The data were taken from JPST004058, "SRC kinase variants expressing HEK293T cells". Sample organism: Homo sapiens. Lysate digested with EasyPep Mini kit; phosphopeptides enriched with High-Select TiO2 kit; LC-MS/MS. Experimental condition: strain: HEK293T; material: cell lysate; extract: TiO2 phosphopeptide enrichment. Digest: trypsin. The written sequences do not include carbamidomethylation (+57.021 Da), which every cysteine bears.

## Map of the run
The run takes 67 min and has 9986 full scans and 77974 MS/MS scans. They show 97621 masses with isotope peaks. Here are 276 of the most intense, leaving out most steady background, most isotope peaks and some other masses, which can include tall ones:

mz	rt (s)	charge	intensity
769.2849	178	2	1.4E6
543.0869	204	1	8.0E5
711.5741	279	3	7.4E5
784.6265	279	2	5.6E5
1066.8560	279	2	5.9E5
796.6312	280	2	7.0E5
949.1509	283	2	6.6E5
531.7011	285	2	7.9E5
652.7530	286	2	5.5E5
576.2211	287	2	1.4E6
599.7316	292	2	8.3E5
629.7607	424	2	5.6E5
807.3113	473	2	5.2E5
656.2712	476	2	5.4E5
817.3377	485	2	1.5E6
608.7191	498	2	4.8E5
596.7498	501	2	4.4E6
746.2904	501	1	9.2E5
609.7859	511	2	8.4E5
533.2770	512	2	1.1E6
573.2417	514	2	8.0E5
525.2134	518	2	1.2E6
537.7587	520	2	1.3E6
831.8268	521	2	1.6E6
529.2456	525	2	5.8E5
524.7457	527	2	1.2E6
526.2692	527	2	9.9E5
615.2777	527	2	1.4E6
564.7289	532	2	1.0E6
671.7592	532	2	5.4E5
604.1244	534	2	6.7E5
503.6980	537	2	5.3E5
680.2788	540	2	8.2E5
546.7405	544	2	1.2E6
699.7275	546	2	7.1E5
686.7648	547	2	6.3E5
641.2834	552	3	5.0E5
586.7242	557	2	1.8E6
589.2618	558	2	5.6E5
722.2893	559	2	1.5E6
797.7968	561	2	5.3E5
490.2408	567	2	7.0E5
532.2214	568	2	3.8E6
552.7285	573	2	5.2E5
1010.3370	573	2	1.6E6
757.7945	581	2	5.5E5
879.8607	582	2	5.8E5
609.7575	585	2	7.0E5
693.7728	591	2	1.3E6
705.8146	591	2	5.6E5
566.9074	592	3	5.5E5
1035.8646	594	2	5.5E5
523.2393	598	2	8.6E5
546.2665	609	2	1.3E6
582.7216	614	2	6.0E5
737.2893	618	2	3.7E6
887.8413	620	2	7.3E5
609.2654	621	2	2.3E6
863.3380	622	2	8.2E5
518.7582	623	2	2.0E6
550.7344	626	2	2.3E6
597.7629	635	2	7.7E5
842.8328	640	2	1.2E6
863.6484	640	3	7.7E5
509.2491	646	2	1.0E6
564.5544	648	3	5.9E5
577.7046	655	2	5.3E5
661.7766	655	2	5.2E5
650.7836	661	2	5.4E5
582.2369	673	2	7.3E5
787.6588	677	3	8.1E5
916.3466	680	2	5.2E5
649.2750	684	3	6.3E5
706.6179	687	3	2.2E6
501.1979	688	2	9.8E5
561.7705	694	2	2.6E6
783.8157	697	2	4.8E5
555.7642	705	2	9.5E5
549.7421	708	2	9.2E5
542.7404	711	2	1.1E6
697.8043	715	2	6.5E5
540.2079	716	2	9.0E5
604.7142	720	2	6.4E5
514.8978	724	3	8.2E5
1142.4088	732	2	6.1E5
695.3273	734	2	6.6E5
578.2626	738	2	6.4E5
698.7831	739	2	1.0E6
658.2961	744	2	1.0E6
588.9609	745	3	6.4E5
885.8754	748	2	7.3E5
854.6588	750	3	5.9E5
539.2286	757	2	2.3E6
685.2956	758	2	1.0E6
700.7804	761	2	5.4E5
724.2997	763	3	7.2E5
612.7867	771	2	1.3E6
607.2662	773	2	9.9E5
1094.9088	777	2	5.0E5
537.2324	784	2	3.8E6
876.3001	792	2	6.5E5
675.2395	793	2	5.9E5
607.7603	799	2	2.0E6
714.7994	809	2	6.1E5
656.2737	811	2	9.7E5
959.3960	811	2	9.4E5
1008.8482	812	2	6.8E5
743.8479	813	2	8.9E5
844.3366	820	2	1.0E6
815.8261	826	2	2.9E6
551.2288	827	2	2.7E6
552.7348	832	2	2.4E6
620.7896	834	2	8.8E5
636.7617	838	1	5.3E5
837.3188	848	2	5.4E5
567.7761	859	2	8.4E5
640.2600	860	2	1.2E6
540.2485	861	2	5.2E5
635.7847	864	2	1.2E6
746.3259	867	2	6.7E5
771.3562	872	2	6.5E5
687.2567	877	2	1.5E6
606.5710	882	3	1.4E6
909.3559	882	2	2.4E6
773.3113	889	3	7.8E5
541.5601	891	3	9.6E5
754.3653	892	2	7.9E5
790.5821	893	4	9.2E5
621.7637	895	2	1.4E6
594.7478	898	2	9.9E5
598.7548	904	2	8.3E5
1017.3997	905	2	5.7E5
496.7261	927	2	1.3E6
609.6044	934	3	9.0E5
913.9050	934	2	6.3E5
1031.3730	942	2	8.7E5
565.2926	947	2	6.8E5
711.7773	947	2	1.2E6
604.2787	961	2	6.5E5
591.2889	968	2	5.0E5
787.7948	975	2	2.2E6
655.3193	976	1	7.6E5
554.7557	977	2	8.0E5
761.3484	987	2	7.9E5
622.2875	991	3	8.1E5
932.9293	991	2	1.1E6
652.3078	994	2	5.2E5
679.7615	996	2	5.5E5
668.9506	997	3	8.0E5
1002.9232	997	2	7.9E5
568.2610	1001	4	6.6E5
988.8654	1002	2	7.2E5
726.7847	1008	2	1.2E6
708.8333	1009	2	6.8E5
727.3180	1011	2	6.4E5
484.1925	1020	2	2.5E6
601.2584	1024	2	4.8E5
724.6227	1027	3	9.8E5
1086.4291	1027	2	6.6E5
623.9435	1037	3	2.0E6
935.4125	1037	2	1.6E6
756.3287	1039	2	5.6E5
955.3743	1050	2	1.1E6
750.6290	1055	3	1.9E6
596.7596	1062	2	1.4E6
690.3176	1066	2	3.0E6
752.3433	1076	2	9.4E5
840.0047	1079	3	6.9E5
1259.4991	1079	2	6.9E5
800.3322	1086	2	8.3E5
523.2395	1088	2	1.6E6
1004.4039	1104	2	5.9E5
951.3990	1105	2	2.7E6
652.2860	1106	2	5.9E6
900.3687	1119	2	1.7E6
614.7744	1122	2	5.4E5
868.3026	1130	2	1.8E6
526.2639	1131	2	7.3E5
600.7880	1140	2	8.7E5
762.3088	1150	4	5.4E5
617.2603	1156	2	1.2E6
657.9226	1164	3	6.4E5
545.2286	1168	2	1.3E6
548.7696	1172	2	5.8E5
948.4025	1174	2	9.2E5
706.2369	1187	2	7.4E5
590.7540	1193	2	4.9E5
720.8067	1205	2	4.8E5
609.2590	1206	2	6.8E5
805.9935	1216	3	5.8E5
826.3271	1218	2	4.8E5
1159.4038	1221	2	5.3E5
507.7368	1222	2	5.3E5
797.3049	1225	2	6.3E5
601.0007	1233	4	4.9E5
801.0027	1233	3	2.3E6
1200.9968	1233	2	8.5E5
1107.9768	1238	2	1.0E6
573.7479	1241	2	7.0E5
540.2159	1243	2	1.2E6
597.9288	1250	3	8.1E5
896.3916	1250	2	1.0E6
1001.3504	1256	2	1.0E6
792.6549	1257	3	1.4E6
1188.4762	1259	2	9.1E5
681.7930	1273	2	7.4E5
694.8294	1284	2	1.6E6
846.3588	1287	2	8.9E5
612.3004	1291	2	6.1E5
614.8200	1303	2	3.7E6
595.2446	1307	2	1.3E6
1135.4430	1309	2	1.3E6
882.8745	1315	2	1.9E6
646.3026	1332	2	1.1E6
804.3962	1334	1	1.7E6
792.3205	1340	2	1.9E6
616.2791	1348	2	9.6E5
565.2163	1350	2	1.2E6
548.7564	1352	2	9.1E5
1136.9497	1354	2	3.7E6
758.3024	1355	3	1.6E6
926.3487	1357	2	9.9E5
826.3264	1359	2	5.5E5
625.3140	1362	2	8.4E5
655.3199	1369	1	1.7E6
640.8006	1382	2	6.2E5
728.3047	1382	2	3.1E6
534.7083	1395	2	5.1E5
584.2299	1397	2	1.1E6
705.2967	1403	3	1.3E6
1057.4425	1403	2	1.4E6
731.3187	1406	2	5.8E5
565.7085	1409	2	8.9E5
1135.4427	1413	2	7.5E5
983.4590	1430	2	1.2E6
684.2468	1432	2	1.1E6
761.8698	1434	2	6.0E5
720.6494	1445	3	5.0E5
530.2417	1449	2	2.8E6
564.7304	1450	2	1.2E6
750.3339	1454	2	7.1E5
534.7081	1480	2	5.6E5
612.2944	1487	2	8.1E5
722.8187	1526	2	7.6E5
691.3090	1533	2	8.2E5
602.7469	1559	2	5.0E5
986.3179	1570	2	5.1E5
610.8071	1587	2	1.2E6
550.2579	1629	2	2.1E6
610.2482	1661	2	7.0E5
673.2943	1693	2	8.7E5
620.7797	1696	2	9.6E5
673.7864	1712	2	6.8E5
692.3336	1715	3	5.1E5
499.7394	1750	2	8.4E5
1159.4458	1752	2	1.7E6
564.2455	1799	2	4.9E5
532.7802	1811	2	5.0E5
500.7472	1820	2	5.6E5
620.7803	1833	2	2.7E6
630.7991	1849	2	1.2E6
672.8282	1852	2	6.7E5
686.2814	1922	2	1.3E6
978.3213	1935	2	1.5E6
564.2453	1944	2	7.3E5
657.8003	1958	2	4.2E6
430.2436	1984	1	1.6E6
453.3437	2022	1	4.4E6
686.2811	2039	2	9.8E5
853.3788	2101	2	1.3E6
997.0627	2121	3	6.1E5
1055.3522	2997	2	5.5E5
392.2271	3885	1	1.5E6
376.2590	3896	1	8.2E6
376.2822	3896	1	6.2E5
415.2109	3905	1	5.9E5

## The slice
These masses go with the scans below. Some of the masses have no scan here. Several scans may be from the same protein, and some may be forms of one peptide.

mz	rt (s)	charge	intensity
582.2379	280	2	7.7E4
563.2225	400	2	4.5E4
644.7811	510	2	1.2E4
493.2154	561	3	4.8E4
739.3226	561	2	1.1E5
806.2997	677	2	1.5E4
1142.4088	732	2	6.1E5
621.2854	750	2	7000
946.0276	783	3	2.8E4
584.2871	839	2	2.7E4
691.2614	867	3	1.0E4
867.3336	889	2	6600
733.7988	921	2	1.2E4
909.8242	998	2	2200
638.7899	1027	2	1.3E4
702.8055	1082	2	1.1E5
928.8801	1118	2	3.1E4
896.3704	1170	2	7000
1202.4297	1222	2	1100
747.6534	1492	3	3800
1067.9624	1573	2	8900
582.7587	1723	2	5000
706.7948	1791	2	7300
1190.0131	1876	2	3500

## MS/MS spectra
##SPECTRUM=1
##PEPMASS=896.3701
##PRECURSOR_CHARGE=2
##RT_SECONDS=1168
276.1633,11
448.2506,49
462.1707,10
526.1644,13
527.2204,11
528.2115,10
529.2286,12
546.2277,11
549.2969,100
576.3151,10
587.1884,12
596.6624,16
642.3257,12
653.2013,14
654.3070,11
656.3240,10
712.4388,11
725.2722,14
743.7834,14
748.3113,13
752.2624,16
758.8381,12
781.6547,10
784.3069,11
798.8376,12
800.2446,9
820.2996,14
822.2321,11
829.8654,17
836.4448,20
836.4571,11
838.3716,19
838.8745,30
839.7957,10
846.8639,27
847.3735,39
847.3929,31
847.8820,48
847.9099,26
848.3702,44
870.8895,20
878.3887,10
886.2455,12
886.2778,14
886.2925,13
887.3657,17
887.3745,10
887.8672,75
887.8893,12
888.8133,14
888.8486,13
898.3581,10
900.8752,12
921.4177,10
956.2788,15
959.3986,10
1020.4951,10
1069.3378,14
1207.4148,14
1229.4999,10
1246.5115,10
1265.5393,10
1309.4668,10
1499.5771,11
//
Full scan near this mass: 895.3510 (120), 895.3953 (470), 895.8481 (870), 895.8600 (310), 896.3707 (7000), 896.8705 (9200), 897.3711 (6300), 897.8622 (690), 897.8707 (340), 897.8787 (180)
What each peak is: 276.1633 [y2 +TR]; 448.2506 [y4 +AT]; 549.2969 [y5 +T]; 836.4448 [y8 +TSV]; 956.2788 [b9]; 1020.4951 [y10-H3PO4]; 1229.4999 [y11-H2O]; 654.3070 [y13-H3PO4++]; 1246.5115 [b13-H3PO4]; 847.3735 [parent-H3PO4++]; 887.3657 [parent-H2O++]; 847.8820 [parent-H3PO4++ isotope]
First choice: GVDDGTES[+79.9663]DTSVTATTR
Estimated confidence: moderate
Source protein: Histone-lysine N-methyltransferase 2A (KMT2A, Q03164), if the peptide is right

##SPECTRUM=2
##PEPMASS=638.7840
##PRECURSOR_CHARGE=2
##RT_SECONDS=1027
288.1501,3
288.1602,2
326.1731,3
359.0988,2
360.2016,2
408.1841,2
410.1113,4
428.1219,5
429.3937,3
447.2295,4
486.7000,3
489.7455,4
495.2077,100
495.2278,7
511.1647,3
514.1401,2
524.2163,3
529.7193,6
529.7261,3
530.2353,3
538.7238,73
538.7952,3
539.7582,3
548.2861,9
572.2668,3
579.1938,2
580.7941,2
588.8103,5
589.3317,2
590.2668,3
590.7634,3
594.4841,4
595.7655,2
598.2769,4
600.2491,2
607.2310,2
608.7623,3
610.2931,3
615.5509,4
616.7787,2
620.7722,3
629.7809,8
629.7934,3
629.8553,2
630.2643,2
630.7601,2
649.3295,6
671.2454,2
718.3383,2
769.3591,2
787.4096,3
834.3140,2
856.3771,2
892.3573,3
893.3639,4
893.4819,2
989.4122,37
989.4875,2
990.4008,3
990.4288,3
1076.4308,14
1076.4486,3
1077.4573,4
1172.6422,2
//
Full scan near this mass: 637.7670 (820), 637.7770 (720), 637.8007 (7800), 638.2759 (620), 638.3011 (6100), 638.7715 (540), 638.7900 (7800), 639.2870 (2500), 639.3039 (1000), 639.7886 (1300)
What each peak is: 360.2016 [y3 +ANR]; 447.2295 [y4 +S]; 548.2861 [y5 +T]; 649.3295 [y6 +T]; 892.3573 [y7 +Y[+79.9663]]; 989.4122 [y8 +P]; 495.2077 [y8++]; 1076.4486 [y9 +S]; 538.7238 [y9++]; 288.1602 [b3 +SLS]; 486.7000 [y8-NH3++]; 529.7193 [y9-H2O++]; 629.7809 [parent-H2O++]; 630.2643 [parent-NH3++]; 410.1113 [SPY[+79.9663]-H2O internal]; 428.1219 [SPY[+79.9663] internal]; 630.7601 [parent-NH3++ isotope]
First choice: SLSPY[+79.9663]TTSANR
Estimated confidence: very strong
Source protein: Metastasis-associated protein MTA2 (MTA2, O94776)

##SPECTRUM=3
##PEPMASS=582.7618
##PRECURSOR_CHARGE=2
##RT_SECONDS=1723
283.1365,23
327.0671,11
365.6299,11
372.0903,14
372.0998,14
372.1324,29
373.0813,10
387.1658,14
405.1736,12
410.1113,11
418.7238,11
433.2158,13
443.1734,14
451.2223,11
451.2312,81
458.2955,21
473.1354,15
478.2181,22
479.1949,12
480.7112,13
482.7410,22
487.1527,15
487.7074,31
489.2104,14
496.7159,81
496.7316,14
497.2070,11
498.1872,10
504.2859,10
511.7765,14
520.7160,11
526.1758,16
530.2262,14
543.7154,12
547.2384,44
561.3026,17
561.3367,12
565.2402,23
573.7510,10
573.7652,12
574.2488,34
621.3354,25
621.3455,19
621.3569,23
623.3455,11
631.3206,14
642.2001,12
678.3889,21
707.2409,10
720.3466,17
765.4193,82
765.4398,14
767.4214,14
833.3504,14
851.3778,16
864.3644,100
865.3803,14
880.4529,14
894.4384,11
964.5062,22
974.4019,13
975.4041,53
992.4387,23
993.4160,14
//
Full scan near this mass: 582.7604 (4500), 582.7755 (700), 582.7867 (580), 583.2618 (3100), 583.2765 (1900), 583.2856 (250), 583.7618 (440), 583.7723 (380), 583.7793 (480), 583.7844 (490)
What each peak is: 451.2312 [y3 +FER]; 621.3354 [y5 +GI]; 864.3644 [y6 +Y[+79.9663]]; 496.7159 [y7++ +Q]; 547.2384 [y8++ +T]; 433.2158 [y3-H2O]; 975.4041 [y7-NH3]; 487.7074 [y7-H2O++]; 283.1365 [b3-H2O]; 526.1758 [b4-H2O]; 573.7510 [parent-H2O++]; 574.2488 [parent-NH3++]
First choice: ATQY[+79.9663]GIFER
Estimated confidence: very strong
Source protein: Palmitoyltransferase ZDHHC13 (ZDHHC13, Q8IUH4)

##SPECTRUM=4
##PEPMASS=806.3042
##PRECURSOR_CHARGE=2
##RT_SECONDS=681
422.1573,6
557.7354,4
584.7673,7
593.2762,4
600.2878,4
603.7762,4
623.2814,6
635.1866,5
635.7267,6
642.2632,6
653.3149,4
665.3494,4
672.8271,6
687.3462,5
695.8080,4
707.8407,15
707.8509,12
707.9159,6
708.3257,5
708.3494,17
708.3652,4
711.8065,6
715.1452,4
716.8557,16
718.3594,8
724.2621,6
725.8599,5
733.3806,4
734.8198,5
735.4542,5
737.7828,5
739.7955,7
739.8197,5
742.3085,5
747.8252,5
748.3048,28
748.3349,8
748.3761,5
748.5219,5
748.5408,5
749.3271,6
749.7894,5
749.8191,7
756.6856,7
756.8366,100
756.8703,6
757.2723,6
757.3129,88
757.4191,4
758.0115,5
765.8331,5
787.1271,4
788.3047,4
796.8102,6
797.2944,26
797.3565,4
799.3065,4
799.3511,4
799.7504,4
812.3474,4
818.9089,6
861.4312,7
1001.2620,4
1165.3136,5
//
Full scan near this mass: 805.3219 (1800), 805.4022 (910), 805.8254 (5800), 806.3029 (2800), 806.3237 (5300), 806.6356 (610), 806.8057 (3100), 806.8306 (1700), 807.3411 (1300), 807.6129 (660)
What each peak is: none
First choice: not identified

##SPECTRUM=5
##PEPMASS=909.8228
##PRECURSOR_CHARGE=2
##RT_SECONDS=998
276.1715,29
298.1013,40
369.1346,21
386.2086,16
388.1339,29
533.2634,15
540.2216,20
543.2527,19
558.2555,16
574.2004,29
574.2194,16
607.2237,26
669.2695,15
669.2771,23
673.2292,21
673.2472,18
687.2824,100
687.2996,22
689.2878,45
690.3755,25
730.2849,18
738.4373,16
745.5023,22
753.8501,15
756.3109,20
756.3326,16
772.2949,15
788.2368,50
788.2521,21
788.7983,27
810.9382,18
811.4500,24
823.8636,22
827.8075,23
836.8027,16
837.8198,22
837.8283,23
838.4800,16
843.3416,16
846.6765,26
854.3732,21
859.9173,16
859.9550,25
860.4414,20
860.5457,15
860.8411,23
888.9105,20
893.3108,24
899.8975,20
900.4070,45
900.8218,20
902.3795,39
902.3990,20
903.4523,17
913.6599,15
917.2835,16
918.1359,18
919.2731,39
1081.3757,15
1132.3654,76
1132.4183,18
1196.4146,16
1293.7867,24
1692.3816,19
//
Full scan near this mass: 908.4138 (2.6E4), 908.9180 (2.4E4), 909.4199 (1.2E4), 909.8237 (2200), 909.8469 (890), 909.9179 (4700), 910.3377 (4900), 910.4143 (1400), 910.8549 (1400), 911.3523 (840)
What each peak is: 788.2368 [y6]; 917.2835 [y7 +E]; 1132.3654 [y9 +SQ]; 388.1339 [b3 +EEE]; 574.2004 [b5 +EG]; 687.2824 [b6 +I]; 902.3795 [b8 +SQ]; 669.2695 [b6-H2O]; 756.3109 [b7-H2O]; 860.8411 [parent-H3PO4++]; 900.8218 [parent-H2O++]
First choice: EEEEGISQES[+79.9663]SEEEQ
Estimated confidence: moderate
Competing matches: EEEEGISQESS[+79.9663]EEEQ, very weak
Localization is not certain.
Source protein: High mobility group protein HMG-I/HMG-Y (HMGA1, P17096)

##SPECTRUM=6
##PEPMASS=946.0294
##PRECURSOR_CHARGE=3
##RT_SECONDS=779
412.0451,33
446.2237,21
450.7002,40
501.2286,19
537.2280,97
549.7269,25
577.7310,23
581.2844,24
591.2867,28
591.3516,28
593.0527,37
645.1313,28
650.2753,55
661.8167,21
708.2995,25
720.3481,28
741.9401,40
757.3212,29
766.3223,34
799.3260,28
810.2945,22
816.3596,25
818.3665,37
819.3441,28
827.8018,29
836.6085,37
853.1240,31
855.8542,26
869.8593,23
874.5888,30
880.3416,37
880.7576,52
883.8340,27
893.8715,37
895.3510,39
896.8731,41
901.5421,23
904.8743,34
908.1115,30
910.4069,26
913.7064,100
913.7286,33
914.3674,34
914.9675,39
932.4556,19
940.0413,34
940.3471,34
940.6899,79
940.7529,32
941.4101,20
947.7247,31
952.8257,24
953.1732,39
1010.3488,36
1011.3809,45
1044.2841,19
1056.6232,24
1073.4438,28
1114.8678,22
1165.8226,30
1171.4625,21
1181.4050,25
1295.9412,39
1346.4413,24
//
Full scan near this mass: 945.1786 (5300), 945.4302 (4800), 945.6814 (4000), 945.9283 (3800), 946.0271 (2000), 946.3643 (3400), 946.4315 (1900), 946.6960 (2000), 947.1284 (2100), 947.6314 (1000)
What each peak is: 591.2867 [y5]; 720.3481 [y6 +E]; 766.3223 [b6]; 952.8257 [b16++]; 1295.9412 [b22++]; 501.2286 [y9-H3PO4++]; 1114.8678 [b19-NH3++]; 940.3471 [parent-NH3+++]; 940.6899 [parent-NH3+++ isotope]
First choice: NDRDQHTDSTQSANS[+79.9663]S[+79.9663]PDEDTEVK
Estimated confidence: weak
Competing matches: NDRDQHTDSTQS[+79.9663]ANSS[+79.9663]PDEDTEVK, very weak; NDRDQHTDSTQS[+79.9663]ANS[+79.9663]SPDEDTEVK, very weak
Localization is not certain.
Source protein: Histone-lysine N-methyltransferase 2A (KMT2A, Q03164), if the peptide is right

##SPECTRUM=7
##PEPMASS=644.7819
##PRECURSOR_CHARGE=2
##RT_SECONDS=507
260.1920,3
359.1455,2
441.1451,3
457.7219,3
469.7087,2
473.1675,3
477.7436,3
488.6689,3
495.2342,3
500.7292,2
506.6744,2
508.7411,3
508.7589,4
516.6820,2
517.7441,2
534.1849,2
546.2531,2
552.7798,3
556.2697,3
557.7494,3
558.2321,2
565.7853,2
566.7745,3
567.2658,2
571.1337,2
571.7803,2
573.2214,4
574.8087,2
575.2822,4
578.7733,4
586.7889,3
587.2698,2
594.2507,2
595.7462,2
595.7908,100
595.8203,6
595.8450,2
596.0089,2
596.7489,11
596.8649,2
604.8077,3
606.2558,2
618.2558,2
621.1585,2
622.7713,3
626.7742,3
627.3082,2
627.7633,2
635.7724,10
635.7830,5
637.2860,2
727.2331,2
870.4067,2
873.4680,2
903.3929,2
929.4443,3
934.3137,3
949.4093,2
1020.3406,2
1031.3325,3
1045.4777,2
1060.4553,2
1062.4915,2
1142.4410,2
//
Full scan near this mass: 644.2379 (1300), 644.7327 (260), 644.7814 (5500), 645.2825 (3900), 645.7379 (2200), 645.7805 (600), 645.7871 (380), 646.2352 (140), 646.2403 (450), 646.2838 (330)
What each peak is: 260.1920 [y2 +LK]; 500.7292 [y8++]; 557.7494 [y9++ +N]; 571.1337 [b5]; 727.2331 [b6 +R]; 1142.4410 [b10]; 508.7589 [y9-H3PO4++]; 473.1675 [b5-H3PO4]; 506.6744 [b9-NH3++]; 595.7908 [parent-H3PO4++]; 635.7724 [parent-H2O++]
First choice: SSNS[+79.9663]DRSTNLK
Estimated confidence: strong
Source protein: Scaffold attachment factor B1 (SAFB, Q15424)

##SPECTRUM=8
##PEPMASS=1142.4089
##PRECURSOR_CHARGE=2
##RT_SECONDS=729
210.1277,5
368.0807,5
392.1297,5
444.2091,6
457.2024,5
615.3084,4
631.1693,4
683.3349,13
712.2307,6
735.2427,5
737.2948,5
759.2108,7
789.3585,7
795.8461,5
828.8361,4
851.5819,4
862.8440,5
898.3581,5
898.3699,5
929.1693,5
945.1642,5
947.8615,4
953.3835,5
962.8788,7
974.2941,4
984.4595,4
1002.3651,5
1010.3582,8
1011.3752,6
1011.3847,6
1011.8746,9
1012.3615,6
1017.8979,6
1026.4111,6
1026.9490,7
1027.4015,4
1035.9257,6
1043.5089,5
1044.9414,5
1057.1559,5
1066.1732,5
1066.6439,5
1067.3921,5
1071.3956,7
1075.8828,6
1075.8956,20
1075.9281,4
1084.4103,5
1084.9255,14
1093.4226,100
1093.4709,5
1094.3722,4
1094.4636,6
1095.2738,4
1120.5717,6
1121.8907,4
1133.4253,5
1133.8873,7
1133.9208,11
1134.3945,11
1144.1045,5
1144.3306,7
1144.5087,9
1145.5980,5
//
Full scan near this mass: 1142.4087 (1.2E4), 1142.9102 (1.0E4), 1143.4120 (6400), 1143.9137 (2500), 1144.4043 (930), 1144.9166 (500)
What each peak is: 392.1297 [y3 +EED]; 759.2108 [y6 +ES[+79.9663]A]; 974.2941 [y8 +SQ]; 683.3349 [b6]; 1011.3752 [b17++]; 1075.8828 [b18++ +E]; 1002.3651 [b17-H2O++]; 1067.3921 [b18-NH3++]; 1093.4226 [parent-H3PO4++]; 1133.8873 [parent-NH3++]; 1011.8746 [b17++ isotope]; 1134.3945 [parent-NH3++ isotope]
First choice: KPAQEETEETS[+79.9663]SQES[+79.9663]AEED
Estimated confidence: very weak
Competing matches: KPAQEETEETSS[+79.9663]QES[+79.9663]AEED, very weak; KPAQEETEET[+79.9663]SSQES[+79.9663]AEED, very weak; KPAQEET[+79.9663]EETSSQES[+79.9663]AEED, very weak
Localization is not certain.
Source protein: High mobility group protein HMGI-C (HMGA2, P52926), if the peptide is right

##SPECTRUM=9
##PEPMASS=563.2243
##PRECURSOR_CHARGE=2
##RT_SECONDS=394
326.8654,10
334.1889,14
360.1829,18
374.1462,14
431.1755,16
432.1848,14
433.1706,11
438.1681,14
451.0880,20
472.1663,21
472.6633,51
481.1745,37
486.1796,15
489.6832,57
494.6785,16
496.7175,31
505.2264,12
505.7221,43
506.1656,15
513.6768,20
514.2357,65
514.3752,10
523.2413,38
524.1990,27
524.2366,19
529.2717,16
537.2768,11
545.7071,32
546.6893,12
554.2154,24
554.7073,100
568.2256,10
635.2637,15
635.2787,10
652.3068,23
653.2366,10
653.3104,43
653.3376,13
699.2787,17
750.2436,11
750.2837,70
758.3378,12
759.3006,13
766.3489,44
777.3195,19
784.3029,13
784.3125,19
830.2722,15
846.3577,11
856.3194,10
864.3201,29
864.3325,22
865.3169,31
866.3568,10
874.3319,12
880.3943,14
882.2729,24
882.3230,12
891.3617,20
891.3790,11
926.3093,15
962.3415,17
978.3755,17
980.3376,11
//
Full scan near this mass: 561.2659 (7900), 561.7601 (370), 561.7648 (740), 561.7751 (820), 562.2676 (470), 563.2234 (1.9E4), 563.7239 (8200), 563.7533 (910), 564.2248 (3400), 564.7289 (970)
What each peak is: 635.2637 [y5]; 750.2837 [y6 +D]; 864.3201 [y7 +N]; 978.3755 [y8 +N]; 489.6832 [y8++]; 882.2729 [b7]; 537.2768 [y5-H3PO4]; 652.3068 [y6-H3PO4]; 766.3489 [y7-H3PO4]; 880.3943 [y8-H3PO4]; 481.1745 [y8-NH3++]; 784.3029 [b7-H3PO4]; 514.2357 [parent-H3PO4++]; 554.2154 [parent-H2O++]; 554.7073 [parent-NH3++]; 865.3169 [y7 isotope]
First choice: FNNDSHS[+79.9663]PK
Estimated confidence: strong
Competing matches: FNNDS[+79.9663]HSPK, very weak
Localization is not certain.
Source protein: Rho GTPase-activating protein 12 (ARHGAP12, Q8IWW6)

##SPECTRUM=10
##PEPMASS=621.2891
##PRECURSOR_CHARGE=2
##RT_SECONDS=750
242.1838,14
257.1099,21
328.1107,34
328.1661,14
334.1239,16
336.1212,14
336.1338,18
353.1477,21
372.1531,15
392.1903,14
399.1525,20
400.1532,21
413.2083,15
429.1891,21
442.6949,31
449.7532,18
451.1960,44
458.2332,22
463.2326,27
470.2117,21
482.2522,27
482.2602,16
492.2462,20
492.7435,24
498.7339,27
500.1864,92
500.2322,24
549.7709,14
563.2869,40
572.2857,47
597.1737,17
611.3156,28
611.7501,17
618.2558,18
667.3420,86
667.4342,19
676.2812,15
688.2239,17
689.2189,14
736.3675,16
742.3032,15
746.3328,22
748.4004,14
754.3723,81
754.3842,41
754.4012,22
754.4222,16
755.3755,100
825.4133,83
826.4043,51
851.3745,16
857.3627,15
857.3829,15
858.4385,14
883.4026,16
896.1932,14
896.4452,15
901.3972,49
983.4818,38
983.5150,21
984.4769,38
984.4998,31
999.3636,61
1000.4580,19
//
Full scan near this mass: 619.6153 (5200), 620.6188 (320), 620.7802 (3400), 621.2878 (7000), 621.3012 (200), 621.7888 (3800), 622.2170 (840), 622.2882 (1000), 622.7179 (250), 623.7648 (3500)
What each peak is: 482.2602 [y4]; 667.3420 [y7 +GGA]; 754.3723 [y8 +S]; 825.4133 [y9 +A]; 413.2083 [y9++]; 896.4452 [y10 +A]; 983.4818 [y11 +S]; 492.2462 [y11++]; 736.3675 [y8-H2O]; 328.1107 [b3-H2O]; 399.1525 [b4-H2O]; 742.3032 [b9-H2O]; 492.7435 [y11++ isotope]; 984.4769 [y11 isotope]
First choice: EESAASGGAAYTK
Estimated confidence: very strong
Source protein: Thyroid hormone receptor-associated protein 3 (THRAP3, Q9Y2W1)

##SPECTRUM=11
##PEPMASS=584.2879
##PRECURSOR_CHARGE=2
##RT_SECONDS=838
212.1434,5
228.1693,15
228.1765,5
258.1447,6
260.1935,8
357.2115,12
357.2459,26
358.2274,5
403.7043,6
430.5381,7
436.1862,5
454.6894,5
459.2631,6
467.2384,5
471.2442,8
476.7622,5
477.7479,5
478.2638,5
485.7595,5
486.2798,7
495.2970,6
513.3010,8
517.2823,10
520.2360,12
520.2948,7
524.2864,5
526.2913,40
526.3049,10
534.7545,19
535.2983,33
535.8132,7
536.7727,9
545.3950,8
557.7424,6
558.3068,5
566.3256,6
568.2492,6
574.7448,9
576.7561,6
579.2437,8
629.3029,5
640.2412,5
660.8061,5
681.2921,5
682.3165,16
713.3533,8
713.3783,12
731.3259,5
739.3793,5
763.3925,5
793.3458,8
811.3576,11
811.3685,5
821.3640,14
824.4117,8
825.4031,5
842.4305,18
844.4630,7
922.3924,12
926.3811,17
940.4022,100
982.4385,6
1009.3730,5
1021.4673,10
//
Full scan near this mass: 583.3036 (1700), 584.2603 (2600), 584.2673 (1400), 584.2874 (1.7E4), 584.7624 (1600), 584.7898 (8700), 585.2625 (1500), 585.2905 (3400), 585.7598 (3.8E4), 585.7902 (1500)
What each peak is: 260.1935 [y2 +LK]; 357.2459 [y3 +P]; 682.3165 [y6 +ASS[+79.9663]]; 811.3576 [y7 +E]; 940.4022 [y8 +E]; 534.7545 [y9++ +K]; 228.1693 [b2 +VK]; 357.2115 [b3 +E]; 454.6894 [b8++]; 1021.4673 [b9 +L]; 513.3010 [y5-H3PO4]; 713.3783 [y7-H3PO4]; 793.3458 [y7-H2O]; 842.4305 [y8-H3PO4]; 922.3924 [y8-H2O]; 485.7595 [y9-H3PO4++]; 713.3533 [b7-H3PO4]; 535.2983 [parent-H3PO4++]; 258.1447 [KE internal]
First choice: VKEEASS[+79.9663]PLK
Estimated confidence: strong
Competing matches: VKEEAS[+79.9663]SPLK, very weak
Localization is not certain.
Source protein: Arginine-glutamic acid dipeptide repeats protein (RERE, Q9P2R6)

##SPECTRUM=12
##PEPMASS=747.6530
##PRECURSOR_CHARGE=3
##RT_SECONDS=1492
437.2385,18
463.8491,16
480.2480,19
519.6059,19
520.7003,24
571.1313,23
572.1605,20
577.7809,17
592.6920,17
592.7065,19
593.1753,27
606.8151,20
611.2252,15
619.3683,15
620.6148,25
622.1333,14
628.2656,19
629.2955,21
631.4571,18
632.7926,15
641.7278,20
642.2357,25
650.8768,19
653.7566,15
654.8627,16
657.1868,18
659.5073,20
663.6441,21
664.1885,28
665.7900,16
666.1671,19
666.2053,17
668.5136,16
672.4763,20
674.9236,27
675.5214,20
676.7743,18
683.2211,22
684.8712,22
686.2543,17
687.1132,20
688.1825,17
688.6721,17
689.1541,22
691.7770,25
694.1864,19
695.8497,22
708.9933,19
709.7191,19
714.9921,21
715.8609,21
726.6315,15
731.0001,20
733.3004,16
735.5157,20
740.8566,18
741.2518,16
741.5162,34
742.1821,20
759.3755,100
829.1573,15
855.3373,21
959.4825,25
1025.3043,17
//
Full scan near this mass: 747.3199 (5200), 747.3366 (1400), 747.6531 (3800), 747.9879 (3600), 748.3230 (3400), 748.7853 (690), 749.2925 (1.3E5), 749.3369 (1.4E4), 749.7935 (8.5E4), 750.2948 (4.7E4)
What each peak is: 759.3755 [y7]; 959.4825 [y9 +SL]; 480.2480 [y9++]; 642.2357 [b7]; 641.7278 [b13++]; 632.7926 [y12-H2O++]; 714.9921 [parent-H3PO4+++]
First choice: SSGGSEHSTEGS[+79.9663]VSLGDGQLNR
Estimated confidence: very weak
Competing matches: SSGGSEHS[+79.9663]TEGSVSLGDGQLNR, very weak; S[+79.9663]SGGSEHSTEGSVSLGDGQLNR, very weak; SSGGS[+79.9663]EHSTEGSVSLGDGQLNR, very weak
Localization is not certain.
Source protein: La-related protein 4 (LARP4, Q71RC2), if the peptide is right

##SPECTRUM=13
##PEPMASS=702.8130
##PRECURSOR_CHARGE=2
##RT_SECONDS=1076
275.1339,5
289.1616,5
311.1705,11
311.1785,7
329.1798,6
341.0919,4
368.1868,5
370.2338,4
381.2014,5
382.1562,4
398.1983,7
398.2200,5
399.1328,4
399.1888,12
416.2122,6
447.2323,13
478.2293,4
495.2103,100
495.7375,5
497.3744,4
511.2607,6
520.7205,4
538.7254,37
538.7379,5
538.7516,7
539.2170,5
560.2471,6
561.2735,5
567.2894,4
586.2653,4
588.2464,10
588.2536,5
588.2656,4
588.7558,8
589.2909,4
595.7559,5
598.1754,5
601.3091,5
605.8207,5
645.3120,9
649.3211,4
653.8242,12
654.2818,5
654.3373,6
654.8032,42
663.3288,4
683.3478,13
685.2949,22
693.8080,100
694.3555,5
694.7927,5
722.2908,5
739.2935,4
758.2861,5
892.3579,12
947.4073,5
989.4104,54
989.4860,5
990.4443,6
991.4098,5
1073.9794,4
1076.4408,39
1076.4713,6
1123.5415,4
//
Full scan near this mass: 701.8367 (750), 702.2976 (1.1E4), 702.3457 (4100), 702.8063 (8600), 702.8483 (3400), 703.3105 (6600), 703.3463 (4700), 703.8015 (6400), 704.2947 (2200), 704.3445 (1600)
Compared with scan 2, the neutral mass is about 128.06 Da heavier. Recurring here: that scan's y4, y6, y7, y8, y8++, y9 and y9++. Shifted by that mass: scan 2's b3 to 416.2122 (b4 here).
What each peak is: 289.1616 [y2 +NR]; 447.2323 [y4 +SA]; 649.3211 [y6 +TT]; 892.3579 [y7 +Y[+79.9663]]; 989.4104 [y8 +P]; 495.2103 [y8++]; 1076.4408 [y9 +S]; 538.7254 [y9++]; 329.1798 [b3 +QSL]; 416.2122 [b4 +S]; 586.2653 [y10-H2O++]; 311.1705 [b3-H2O]; 398.1983 [b4-H2O]; 399.1888 [b4-NH3]; 653.8242 [parent-H3PO4++]; 693.8080 [parent-H2O++]; 341.0919 [PY[+79.9663] internal]
First choice: QSLSPY[+79.9663]TTSANR
Estimated confidence: very strong
Source protein: Metastasis-associated protein MTA2 (MTA2, O94776)

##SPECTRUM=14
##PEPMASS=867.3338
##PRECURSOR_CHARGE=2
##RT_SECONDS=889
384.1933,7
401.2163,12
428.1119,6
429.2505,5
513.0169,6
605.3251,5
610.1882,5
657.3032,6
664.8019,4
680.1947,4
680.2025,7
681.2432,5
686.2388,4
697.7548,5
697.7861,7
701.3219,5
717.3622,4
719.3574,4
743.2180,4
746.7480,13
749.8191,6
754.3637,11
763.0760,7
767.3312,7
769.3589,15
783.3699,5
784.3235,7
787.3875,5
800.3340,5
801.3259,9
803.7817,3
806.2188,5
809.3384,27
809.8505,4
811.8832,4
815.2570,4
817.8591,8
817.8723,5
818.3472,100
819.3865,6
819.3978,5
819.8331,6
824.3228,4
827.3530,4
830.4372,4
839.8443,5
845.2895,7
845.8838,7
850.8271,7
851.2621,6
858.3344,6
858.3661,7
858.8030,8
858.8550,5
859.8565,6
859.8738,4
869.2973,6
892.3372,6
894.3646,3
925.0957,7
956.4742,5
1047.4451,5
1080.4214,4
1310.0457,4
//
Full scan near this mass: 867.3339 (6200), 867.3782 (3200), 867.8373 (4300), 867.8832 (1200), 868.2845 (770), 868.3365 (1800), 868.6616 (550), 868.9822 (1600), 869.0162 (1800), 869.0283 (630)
What each peak is: 401.2163 [y3 +PER]; 717.3622 [y6 +TNT]; 830.4372 [y7 +L]; 680.2025 [b6]; 384.1933 [y3-NH3]; 956.4742 [y9-H3PO4]; 749.8191 [y14-H3PO4++]; 818.3472 [parent-H3PO4++]; 858.3344 [parent-H2O++]; 858.8030 [parent-NH3++]
First choice: HSNS[+79.9663]SSGS[+79.9663]LTNTPER
Estimated confidence: very weak
Competing matches: HS[+79.9663]NSSSGS[+79.9663]LTNTPER, very weak; HSNSSS[+79.9663]GS[+79.9663]LTNTPER, very weak; HSNSS[+79.9663]SGS[+79.9663]LTNTPER, very weak
Localization is not certain.
Source protein: Hippocampus abundant transcript-like protein 1 (MFSD14B, Q5SR56), if the peptide is right

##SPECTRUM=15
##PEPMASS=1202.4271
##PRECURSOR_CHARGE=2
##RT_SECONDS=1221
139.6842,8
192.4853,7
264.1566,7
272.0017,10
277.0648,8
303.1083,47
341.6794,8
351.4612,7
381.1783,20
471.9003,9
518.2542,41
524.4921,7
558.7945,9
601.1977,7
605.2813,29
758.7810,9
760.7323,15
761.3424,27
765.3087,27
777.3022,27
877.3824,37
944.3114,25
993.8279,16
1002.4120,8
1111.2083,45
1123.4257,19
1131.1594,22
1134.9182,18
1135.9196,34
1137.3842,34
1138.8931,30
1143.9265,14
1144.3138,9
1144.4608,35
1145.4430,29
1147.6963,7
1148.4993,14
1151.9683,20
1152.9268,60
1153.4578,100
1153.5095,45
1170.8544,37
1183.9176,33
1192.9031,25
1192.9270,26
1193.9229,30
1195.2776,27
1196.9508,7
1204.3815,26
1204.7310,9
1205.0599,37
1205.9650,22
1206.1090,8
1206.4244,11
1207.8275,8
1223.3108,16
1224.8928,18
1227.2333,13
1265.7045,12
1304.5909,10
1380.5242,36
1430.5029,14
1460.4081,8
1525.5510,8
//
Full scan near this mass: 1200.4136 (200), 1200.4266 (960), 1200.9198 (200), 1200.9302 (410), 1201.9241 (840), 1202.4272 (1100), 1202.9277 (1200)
What each peak is: 761.3424 [y7]; 1123.4257 [y10 +SCD]; 993.8279 [y17++]; 1137.3842 [y20++ +SSI]; 518.2542 [b5]; 605.2813 [b6 +S]; 765.3087 [b7 +C]; 1380.5242 [y13-H3PO4]; 1152.9268 [parent-H3PO4++]; 1192.9270 [parent-H2O++]
First choice: ESSITSCCSTS[+79.9663]SCDADDEGVR at M+1
Estimated confidence: very weak
Competing matches: ESSITSCCST[+79.9663]SSCDADDEGVR at M+1, very weak
Localization is not certain.
Source protein: Leucine carboxyl methyltransferase 1 (LCMT1, Q9UIC8), if the peptide is right

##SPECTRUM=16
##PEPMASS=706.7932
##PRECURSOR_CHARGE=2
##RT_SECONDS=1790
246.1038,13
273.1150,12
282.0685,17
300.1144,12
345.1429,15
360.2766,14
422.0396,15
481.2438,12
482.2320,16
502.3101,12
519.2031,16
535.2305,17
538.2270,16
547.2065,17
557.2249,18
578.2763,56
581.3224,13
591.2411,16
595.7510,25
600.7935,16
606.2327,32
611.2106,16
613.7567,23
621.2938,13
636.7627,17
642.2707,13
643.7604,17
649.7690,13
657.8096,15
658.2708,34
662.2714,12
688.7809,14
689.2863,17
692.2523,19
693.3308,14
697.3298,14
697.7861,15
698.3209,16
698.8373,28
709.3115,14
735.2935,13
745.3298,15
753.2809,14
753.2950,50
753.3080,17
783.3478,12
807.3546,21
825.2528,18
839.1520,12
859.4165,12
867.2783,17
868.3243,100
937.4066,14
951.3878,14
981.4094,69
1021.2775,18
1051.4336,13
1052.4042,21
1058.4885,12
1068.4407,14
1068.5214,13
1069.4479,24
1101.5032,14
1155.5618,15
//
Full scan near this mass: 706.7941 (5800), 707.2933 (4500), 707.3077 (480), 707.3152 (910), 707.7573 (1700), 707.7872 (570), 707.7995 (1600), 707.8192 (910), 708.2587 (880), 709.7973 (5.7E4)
What each peak is: 519.2031 [y3 +TY[+79.9663]R]; 606.2327 [y4 +S]; 753.2950 [y5 +F]; 868.3243 [y6 +D]; 981.4094 [y7 +L]; 1068.4407 [y8 +S]; 613.7567 [y10++ +GT]; 345.1429 [b4]; 807.3546 [b8]; 735.2935 [y5-H2O]; 1051.4336 [y8-NH3]; 662.2714 [y11-H2O++]; 642.2707 [b7-H2O]; 657.8096 [parent-H3PO4++]; 697.7861 [parent-H2O++]
First choice: ADGTSLDFSTY[+79.9663]R
Estimated confidence: very strong
Source protein: Outer kinetochore KNL1 complex subunit KNL1 (KNL1, Q8NG31)

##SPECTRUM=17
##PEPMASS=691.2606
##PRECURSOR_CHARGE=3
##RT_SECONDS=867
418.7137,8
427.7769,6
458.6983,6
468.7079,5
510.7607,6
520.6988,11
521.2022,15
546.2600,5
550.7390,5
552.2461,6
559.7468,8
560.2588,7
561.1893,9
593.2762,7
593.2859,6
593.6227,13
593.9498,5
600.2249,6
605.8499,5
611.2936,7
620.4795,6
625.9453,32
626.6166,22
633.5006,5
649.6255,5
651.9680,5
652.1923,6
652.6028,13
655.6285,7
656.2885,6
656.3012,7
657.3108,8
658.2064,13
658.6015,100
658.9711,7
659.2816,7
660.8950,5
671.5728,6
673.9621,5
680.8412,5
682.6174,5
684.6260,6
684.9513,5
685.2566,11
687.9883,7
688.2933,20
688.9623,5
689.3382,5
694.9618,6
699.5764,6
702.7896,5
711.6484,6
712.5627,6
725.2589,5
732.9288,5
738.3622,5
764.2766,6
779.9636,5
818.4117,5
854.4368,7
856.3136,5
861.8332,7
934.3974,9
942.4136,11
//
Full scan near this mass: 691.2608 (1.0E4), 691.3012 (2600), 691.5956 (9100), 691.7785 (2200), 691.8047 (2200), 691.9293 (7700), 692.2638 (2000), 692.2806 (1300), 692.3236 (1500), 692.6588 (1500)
What each peak is: 854.4368 [y8]; 559.7468 [y10++ +PS[+79.9663]]; 658.2064 [b11++]; 418.7137 [y8-H2O++]; 510.7607 [y10-H3PO4++]; 550.7390 [y10-H2O++]; 856.3136 [b8-H3PO4]; 658.6015 [parent-H3PO4+++]; 685.2566 [parent-H2O+++]
First choice: RPDHS[+79.9663]GGS[+79.9663]PS[+79.9663]PPTSEPAR
Estimated confidence: very weak
Competing matches: RPDHSGGS[+79.9663]PS[+79.9663]PPTS[+79.9663]EPAR, very weak; RPDHS[+79.9663]GGS[+79.9663]PSPPTS[+79.9663]EPAR, very weak
Localization is not certain.
Source protein: Smad nuclear-interacting protein 1 (SNIP1, Q8TAD8), if the peptide is right

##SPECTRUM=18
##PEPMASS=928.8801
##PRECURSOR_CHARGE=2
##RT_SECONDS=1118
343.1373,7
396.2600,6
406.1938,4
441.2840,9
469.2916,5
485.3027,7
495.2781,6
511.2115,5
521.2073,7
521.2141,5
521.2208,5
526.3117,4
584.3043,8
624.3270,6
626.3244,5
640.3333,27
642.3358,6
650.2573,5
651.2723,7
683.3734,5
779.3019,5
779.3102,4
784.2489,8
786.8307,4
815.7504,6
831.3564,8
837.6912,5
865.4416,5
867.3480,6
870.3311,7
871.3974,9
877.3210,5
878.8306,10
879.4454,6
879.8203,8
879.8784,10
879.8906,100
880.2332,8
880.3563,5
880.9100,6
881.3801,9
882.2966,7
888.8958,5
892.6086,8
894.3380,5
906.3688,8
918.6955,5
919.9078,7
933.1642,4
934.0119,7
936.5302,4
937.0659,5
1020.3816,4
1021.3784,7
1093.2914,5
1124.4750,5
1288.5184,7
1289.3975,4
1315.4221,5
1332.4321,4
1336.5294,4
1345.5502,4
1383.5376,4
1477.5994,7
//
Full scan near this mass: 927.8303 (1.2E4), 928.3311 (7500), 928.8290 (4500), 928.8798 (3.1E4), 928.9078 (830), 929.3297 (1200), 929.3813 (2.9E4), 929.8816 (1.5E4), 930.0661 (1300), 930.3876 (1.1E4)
What each peak is: 870.3311 [y14-H2O++]; 879.8906 [parent-H3PO4++]
First choice: VVIDGSWHS[+79.9663]FDEDDR
Estimated confidence: weak
Competing matches: VVIDGS[+79.9663]WHSFDEDDR, very weak
Localization is not certain.
Source protein: NACHT, LRR and PYD domains-containing protein 5 (NLRP5, P59047), if the peptide is right

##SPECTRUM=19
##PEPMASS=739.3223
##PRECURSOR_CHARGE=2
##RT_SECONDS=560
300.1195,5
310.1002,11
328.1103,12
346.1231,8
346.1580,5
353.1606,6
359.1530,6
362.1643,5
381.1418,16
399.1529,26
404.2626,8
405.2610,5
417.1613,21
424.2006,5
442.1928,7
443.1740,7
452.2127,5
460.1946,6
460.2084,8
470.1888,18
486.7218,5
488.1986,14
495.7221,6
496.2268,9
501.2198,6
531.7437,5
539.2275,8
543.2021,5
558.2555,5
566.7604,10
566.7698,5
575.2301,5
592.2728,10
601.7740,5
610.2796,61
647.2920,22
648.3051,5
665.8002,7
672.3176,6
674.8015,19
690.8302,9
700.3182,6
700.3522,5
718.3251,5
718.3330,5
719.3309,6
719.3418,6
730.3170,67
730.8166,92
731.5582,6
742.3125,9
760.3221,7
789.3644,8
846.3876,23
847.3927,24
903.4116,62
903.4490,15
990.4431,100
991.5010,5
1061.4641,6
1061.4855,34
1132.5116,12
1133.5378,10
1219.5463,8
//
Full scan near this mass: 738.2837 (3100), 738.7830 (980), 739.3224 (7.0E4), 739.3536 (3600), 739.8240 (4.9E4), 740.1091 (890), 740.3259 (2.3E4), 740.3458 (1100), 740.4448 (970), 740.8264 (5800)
Compared with scan 10, the neutral mass is about 236.07 Da heavier. Shifted by that mass: that scan's y4 to 718.3251 (y5 here), y7 to 903.4116 (y8 here), y8 to 990.4431 (y9 here), y9 to 1061.4855 (y10 here), y10 to 1132.5116 (y11 here).
What each peak is: 404.2626 [y3 +TKR]; 647.2920 [y4 +Y[+79.9663]]; 718.3251 [y5 +A]; 789.3644 [y6 +A]; 846.3876 [y7 +G]; 903.4116 [y8 +G]; 452.2127 [y8++]; 990.4431 [y9 +S]; 495.7221 [y9++]; 1061.4855 [y10 +A]; 1132.5116 [y11 +A]; 566.7604 [y11++]; 1219.5463 [y12 +S]; 610.2796 [y12++]; 674.8015 [y13++ +E]; 346.1231 [b3 +EES]; 417.1613 [b4 +A]; 488.1986 [b5 +A]; 575.2301 [b6 +S]; 760.3221 [b9 +GGA]; 700.3182 [y5-H2O]; 486.7218 [y9-H2O++]; 558.2555 [y11-NH3++]; 601.7740 [y12-NH3++]; 665.8002 [y13-H2O++]; 328.1103 [b3-H2O]; 399.1529 [b4-H2O]; 470.1888 [b5-H2O]; 742.3125 [b9-H2O]; 730.3170 [parent-H2O++]; 730.8166 [parent-NH3++]; 847.3927 [y7 isotope]
First choice: EESAASGGAAY[+79.9663]TKR
Estimated confidence: very strong
Source protein: Thyroid hormone receptor-associated protein 3 (THRAP3, Q9Y2W1)

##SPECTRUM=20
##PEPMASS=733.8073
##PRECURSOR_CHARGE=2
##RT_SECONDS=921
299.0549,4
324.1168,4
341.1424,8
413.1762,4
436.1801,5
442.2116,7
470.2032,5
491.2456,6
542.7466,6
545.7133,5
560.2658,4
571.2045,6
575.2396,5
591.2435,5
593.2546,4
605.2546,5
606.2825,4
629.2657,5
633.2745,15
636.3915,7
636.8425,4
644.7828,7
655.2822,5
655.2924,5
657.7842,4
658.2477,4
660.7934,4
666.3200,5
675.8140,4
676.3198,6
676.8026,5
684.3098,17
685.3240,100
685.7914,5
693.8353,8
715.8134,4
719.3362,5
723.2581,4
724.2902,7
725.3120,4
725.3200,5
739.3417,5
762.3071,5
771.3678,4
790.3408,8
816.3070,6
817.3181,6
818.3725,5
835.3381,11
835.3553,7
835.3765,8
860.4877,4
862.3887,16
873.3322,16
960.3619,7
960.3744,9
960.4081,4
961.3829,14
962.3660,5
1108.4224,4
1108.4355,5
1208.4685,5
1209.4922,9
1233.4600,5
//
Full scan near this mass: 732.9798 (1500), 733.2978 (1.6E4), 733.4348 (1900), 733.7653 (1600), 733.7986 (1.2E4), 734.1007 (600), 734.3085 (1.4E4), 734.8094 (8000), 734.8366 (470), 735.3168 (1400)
What each peak is: 491.2456 [y4]; 658.2477 [y5 +S[+79.9663]]; 816.3070 [y7 +GT]; 873.3322 [y8 +G]; 960.3619 [y9 +S]; 1208.4685 [y11 +TF]; 593.2546 [b5]; 560.2658 [y5-H3PO4]; 862.3887 [y9-H3PO4]; 545.7133 [y10-NH3++]; 341.1424 [b3-H2O]; 575.2396 [b5-H2O]; 790.3408 [b8-H2O]; 684.3098 [parent-H3PO4++]; 724.2902 [parent-H2O++]
First choice: EQTFSGGTS[+79.9663]QDTK at M+1
Estimated confidence: weak
Competing matches: EQTFSGGTSQDT[+79.9663]K at M+1, very weak
Localization is not certain.
Source protein: Thyroid hormone receptor-associated protein 3 (THRAP3, Q9Y2W1), if the peptide is right

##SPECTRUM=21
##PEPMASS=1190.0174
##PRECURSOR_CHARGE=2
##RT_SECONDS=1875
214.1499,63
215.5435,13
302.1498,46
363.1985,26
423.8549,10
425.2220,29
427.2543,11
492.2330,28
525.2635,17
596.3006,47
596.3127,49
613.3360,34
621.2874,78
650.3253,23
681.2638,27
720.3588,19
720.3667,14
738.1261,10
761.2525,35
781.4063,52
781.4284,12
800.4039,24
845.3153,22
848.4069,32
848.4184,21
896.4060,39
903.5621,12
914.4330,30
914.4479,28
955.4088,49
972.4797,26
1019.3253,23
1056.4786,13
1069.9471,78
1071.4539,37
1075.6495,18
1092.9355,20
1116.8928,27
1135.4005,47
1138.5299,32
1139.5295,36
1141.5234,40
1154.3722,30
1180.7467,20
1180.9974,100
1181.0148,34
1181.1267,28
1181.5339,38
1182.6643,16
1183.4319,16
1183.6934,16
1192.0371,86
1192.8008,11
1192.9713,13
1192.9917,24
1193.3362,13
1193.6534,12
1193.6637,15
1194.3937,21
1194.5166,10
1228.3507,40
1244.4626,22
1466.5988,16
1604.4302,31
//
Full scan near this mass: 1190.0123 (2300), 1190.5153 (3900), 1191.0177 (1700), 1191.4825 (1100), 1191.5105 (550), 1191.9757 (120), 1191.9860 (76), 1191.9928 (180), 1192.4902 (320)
What each peak is: 363.1985 [y3 +TSR]; 492.2330 [y4 +E]; 621.2874 [y5 +E]; 720.3588 [y6 +V]; 848.4069 [y7 +Q]; 613.3360 [b6]; 914.4330 [b8 +WD]; 525.2635 [b5-NH3]; 596.3006 [b6-NH3]; 781.4063 [b7-H2O]; 1180.9974 [parent-H2O++]
First choice: QITAQAWDGTTDY[+79.9663]QVEETSR
Estimated confidence: moderate
Competing matches: QITAQAWDGTT[+79.9663]DYQVEETSR, very weak; QITAQAWDGT[+79.9663]TDYQVEETSR, very weak
Localization is not certain.
Source protein: 17S U2 SnRNP complex component HTATSF1 (HTATSF1, O43719)

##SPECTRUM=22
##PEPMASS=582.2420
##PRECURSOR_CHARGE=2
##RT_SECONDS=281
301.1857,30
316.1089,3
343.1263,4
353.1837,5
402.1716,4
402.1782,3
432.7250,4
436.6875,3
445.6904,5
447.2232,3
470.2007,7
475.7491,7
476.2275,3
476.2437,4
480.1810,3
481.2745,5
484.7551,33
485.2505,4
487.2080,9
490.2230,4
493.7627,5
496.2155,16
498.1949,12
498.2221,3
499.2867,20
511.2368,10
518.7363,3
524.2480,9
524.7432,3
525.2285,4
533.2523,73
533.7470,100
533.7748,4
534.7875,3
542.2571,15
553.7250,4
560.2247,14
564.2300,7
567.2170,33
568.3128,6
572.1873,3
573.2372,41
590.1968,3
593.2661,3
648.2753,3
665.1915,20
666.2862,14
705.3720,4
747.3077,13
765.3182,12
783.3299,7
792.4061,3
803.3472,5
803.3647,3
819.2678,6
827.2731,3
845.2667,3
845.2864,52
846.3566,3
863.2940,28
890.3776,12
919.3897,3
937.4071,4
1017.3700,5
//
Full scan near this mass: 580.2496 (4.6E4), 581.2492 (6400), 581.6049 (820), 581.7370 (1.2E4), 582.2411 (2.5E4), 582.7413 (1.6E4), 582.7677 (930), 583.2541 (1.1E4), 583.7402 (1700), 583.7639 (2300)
What each peak is: 301.1857 [y3 +PGK]; 499.2867 [y5 +PT]; 666.2862 [y6 +S[+79.9663]]; 803.3472 [y7 +H]; 402.1782 [y7++]; 890.3776 [y8 +S]; 445.6904 [y8++]; 496.2155 [y9++ +T]; 553.7250 [y10++ +D]; 498.1949 [b5]; 665.1915 [b6 +S[+79.9663]]; 863.2940 [b8 +PT]; 1017.3700 [b10 +PG]; 481.2745 [y5-H2O]; 568.3128 [y6-H3PO4]; 648.2753 [y6-H2O]; 705.3720 [y7-H3PO4]; 353.1837 [y7-H3PO4++]; 792.4061 [y8-H3PO4]; 436.6875 [y8-H2O++]; 447.2232 [y9-H3PO4++]; 487.2080 [y9-H2O++]; 343.1263 [b4-H2O]; 480.1810 [b5-H2O]; 567.2170 [b6-H3PO4]; 765.3182 [b8-H3PO4]; 845.2864 [b8-H2O]; 919.3897 [b10-H3PO4]; 470.2007 [a5]; 533.2523 [parent-H3PO4++]; 573.2372 [parent-H2O++]
First choice: GDTSHS[+79.9663]PTPGK
Estimated confidence: very strong
Source protein: CTTNBP2 N-terminal-like protein (CTTNBP2NL, Q9P2B4)

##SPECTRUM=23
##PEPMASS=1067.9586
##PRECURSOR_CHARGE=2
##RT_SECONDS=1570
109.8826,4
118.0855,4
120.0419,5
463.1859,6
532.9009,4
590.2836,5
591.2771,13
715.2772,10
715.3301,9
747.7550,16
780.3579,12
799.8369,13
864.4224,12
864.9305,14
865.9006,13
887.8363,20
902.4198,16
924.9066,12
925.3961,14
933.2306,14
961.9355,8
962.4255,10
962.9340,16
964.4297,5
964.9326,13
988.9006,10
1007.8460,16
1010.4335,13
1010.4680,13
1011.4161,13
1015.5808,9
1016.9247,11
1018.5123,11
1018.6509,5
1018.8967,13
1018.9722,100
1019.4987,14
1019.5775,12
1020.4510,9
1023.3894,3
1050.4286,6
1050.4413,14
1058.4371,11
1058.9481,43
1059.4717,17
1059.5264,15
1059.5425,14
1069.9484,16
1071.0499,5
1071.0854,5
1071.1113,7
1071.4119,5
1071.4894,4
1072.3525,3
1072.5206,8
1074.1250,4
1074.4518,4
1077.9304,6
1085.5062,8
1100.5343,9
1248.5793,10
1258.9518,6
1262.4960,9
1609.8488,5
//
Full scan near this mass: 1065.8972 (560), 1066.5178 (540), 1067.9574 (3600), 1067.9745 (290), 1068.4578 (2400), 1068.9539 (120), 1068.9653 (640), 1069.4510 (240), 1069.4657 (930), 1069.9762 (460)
What each peak is: 715.2772 [y7]; 1050.4286 [y10 +ATY]; 1262.4960 [y12 +PD]; 590.2836 [b6]; 1085.5062 [b10]; 780.3579 [y8-H3PO4]; 1018.9722 [parent-H3PO4++]; 1058.9481 [parent-H2O++]
First choice: ASESSKPWPDATYGTGS[+79.9663]ASR
Estimated confidence: weak
Competing matches: ASESSKPWPDATYGTGSAS[+79.9663]R, very weak; ASESSKPWPDATYGT[+79.9663]GSASR, very weak
Localization is not certain.
Source protein: Thyroid hormone receptor-associated protein 3 (THRAP3, Q9Y2W1)

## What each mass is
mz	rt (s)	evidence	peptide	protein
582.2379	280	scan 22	GDTSHS[+79.9663]PTPGK	CTTNBP2NL
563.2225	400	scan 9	FNNDSHS[+79.9663]PK (site uncertain)	ARHGAP12
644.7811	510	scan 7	SSNS[+79.9663]DRSTNLK	SAFB
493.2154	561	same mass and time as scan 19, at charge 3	EESAASGGAAY[+79.9663]TKR	THRAP3
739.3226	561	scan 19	EESAASGGAAY[+79.9663]TKR	THRAP3
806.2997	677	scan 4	unassigned	-
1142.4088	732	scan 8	KPAQEETEETS[+79.9663]SQES[+79.9663]AEED (only a guess)	HMGA2, if the peptide is right
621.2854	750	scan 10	EESAASGGAAYTK	THRAP3
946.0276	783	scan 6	NDRDQHTDSTQSANS[+79.9663]S[+79.9663]PDEDTEVK (only a guess)	KMT2A, if the peptide is right
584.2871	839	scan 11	VKEEASS[+79.9663]PLK (site uncertain)	RERE
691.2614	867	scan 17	RPDHS[+79.9663]GGS[+79.9663]PS[+79.9663]PPTSEPAR (only a guess)	SNIP1, if the peptide is right
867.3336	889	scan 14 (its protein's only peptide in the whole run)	HSNS[+79.9663]SSGS[+79.9663]LTNTPER (only a guess)	MFSD14B, if the peptide is right (rests on one peptide)
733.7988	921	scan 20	EQTFSGGTS[+79.9663]QDTK at M+1 (uncertain)	THRAP3, if the peptide is right
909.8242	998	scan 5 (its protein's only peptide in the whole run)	EEEEGISQES[+79.9663]SEEEQ (site uncertain)	HMGA1 (rests on one peptide)
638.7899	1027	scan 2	SLSPY[+79.9663]TTSANR	MTA2
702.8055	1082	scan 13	QSLSPY[+79.9663]TTSANR	MTA2
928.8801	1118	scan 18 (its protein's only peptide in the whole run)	VVIDGSWHS[+79.9663]FDEDDR (uncertain)	NLRP5, if the peptide is right (rests on one peptide)
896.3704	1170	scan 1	GVDDGTES[+79.9663]DTSVTATTR (uncertain)	KMT2A, if the peptide is right
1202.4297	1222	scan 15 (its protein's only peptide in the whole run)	ESSITSCCSTS[+79.9663]SCDADDEGVR at M+1 (only a guess)	LCMT1, if the peptide is right (rests on one peptide)
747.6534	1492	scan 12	SSGGSEHSTEGS[+79.9663]VSLGDGQLNR (only a guess)	LARP4, if the peptide is right
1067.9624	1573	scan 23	ASESSKPWPDATYGTGS[+79.9663]ASR (site uncertain)	THRAP3
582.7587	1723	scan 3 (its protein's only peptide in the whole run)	ATQY[+79.9663]GIFER	ZDHHC13 (rests on one peptide)
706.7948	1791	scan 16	ADGTSLDFSTY[+79.9663]R	KNL1
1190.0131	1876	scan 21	QITAQAWDGTTDY[+79.9663]QVEETSR (site uncertain)	HTATSF1

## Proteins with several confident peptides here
- Scans 2 and 13: 2 peptides of Metastasis-associated protein MTA2 (MTA2, O94776). These scans cover residues 432-443 of its 668 residues.
- Scans 10, 19 and 23: 3 peptides of Thyroid hormone receptor-associated protein 3 (THRAP3, Q9Y2W1). These scans cover residues 216-235 and 334-347 of its 955 residues. Scan 20 may belong here too.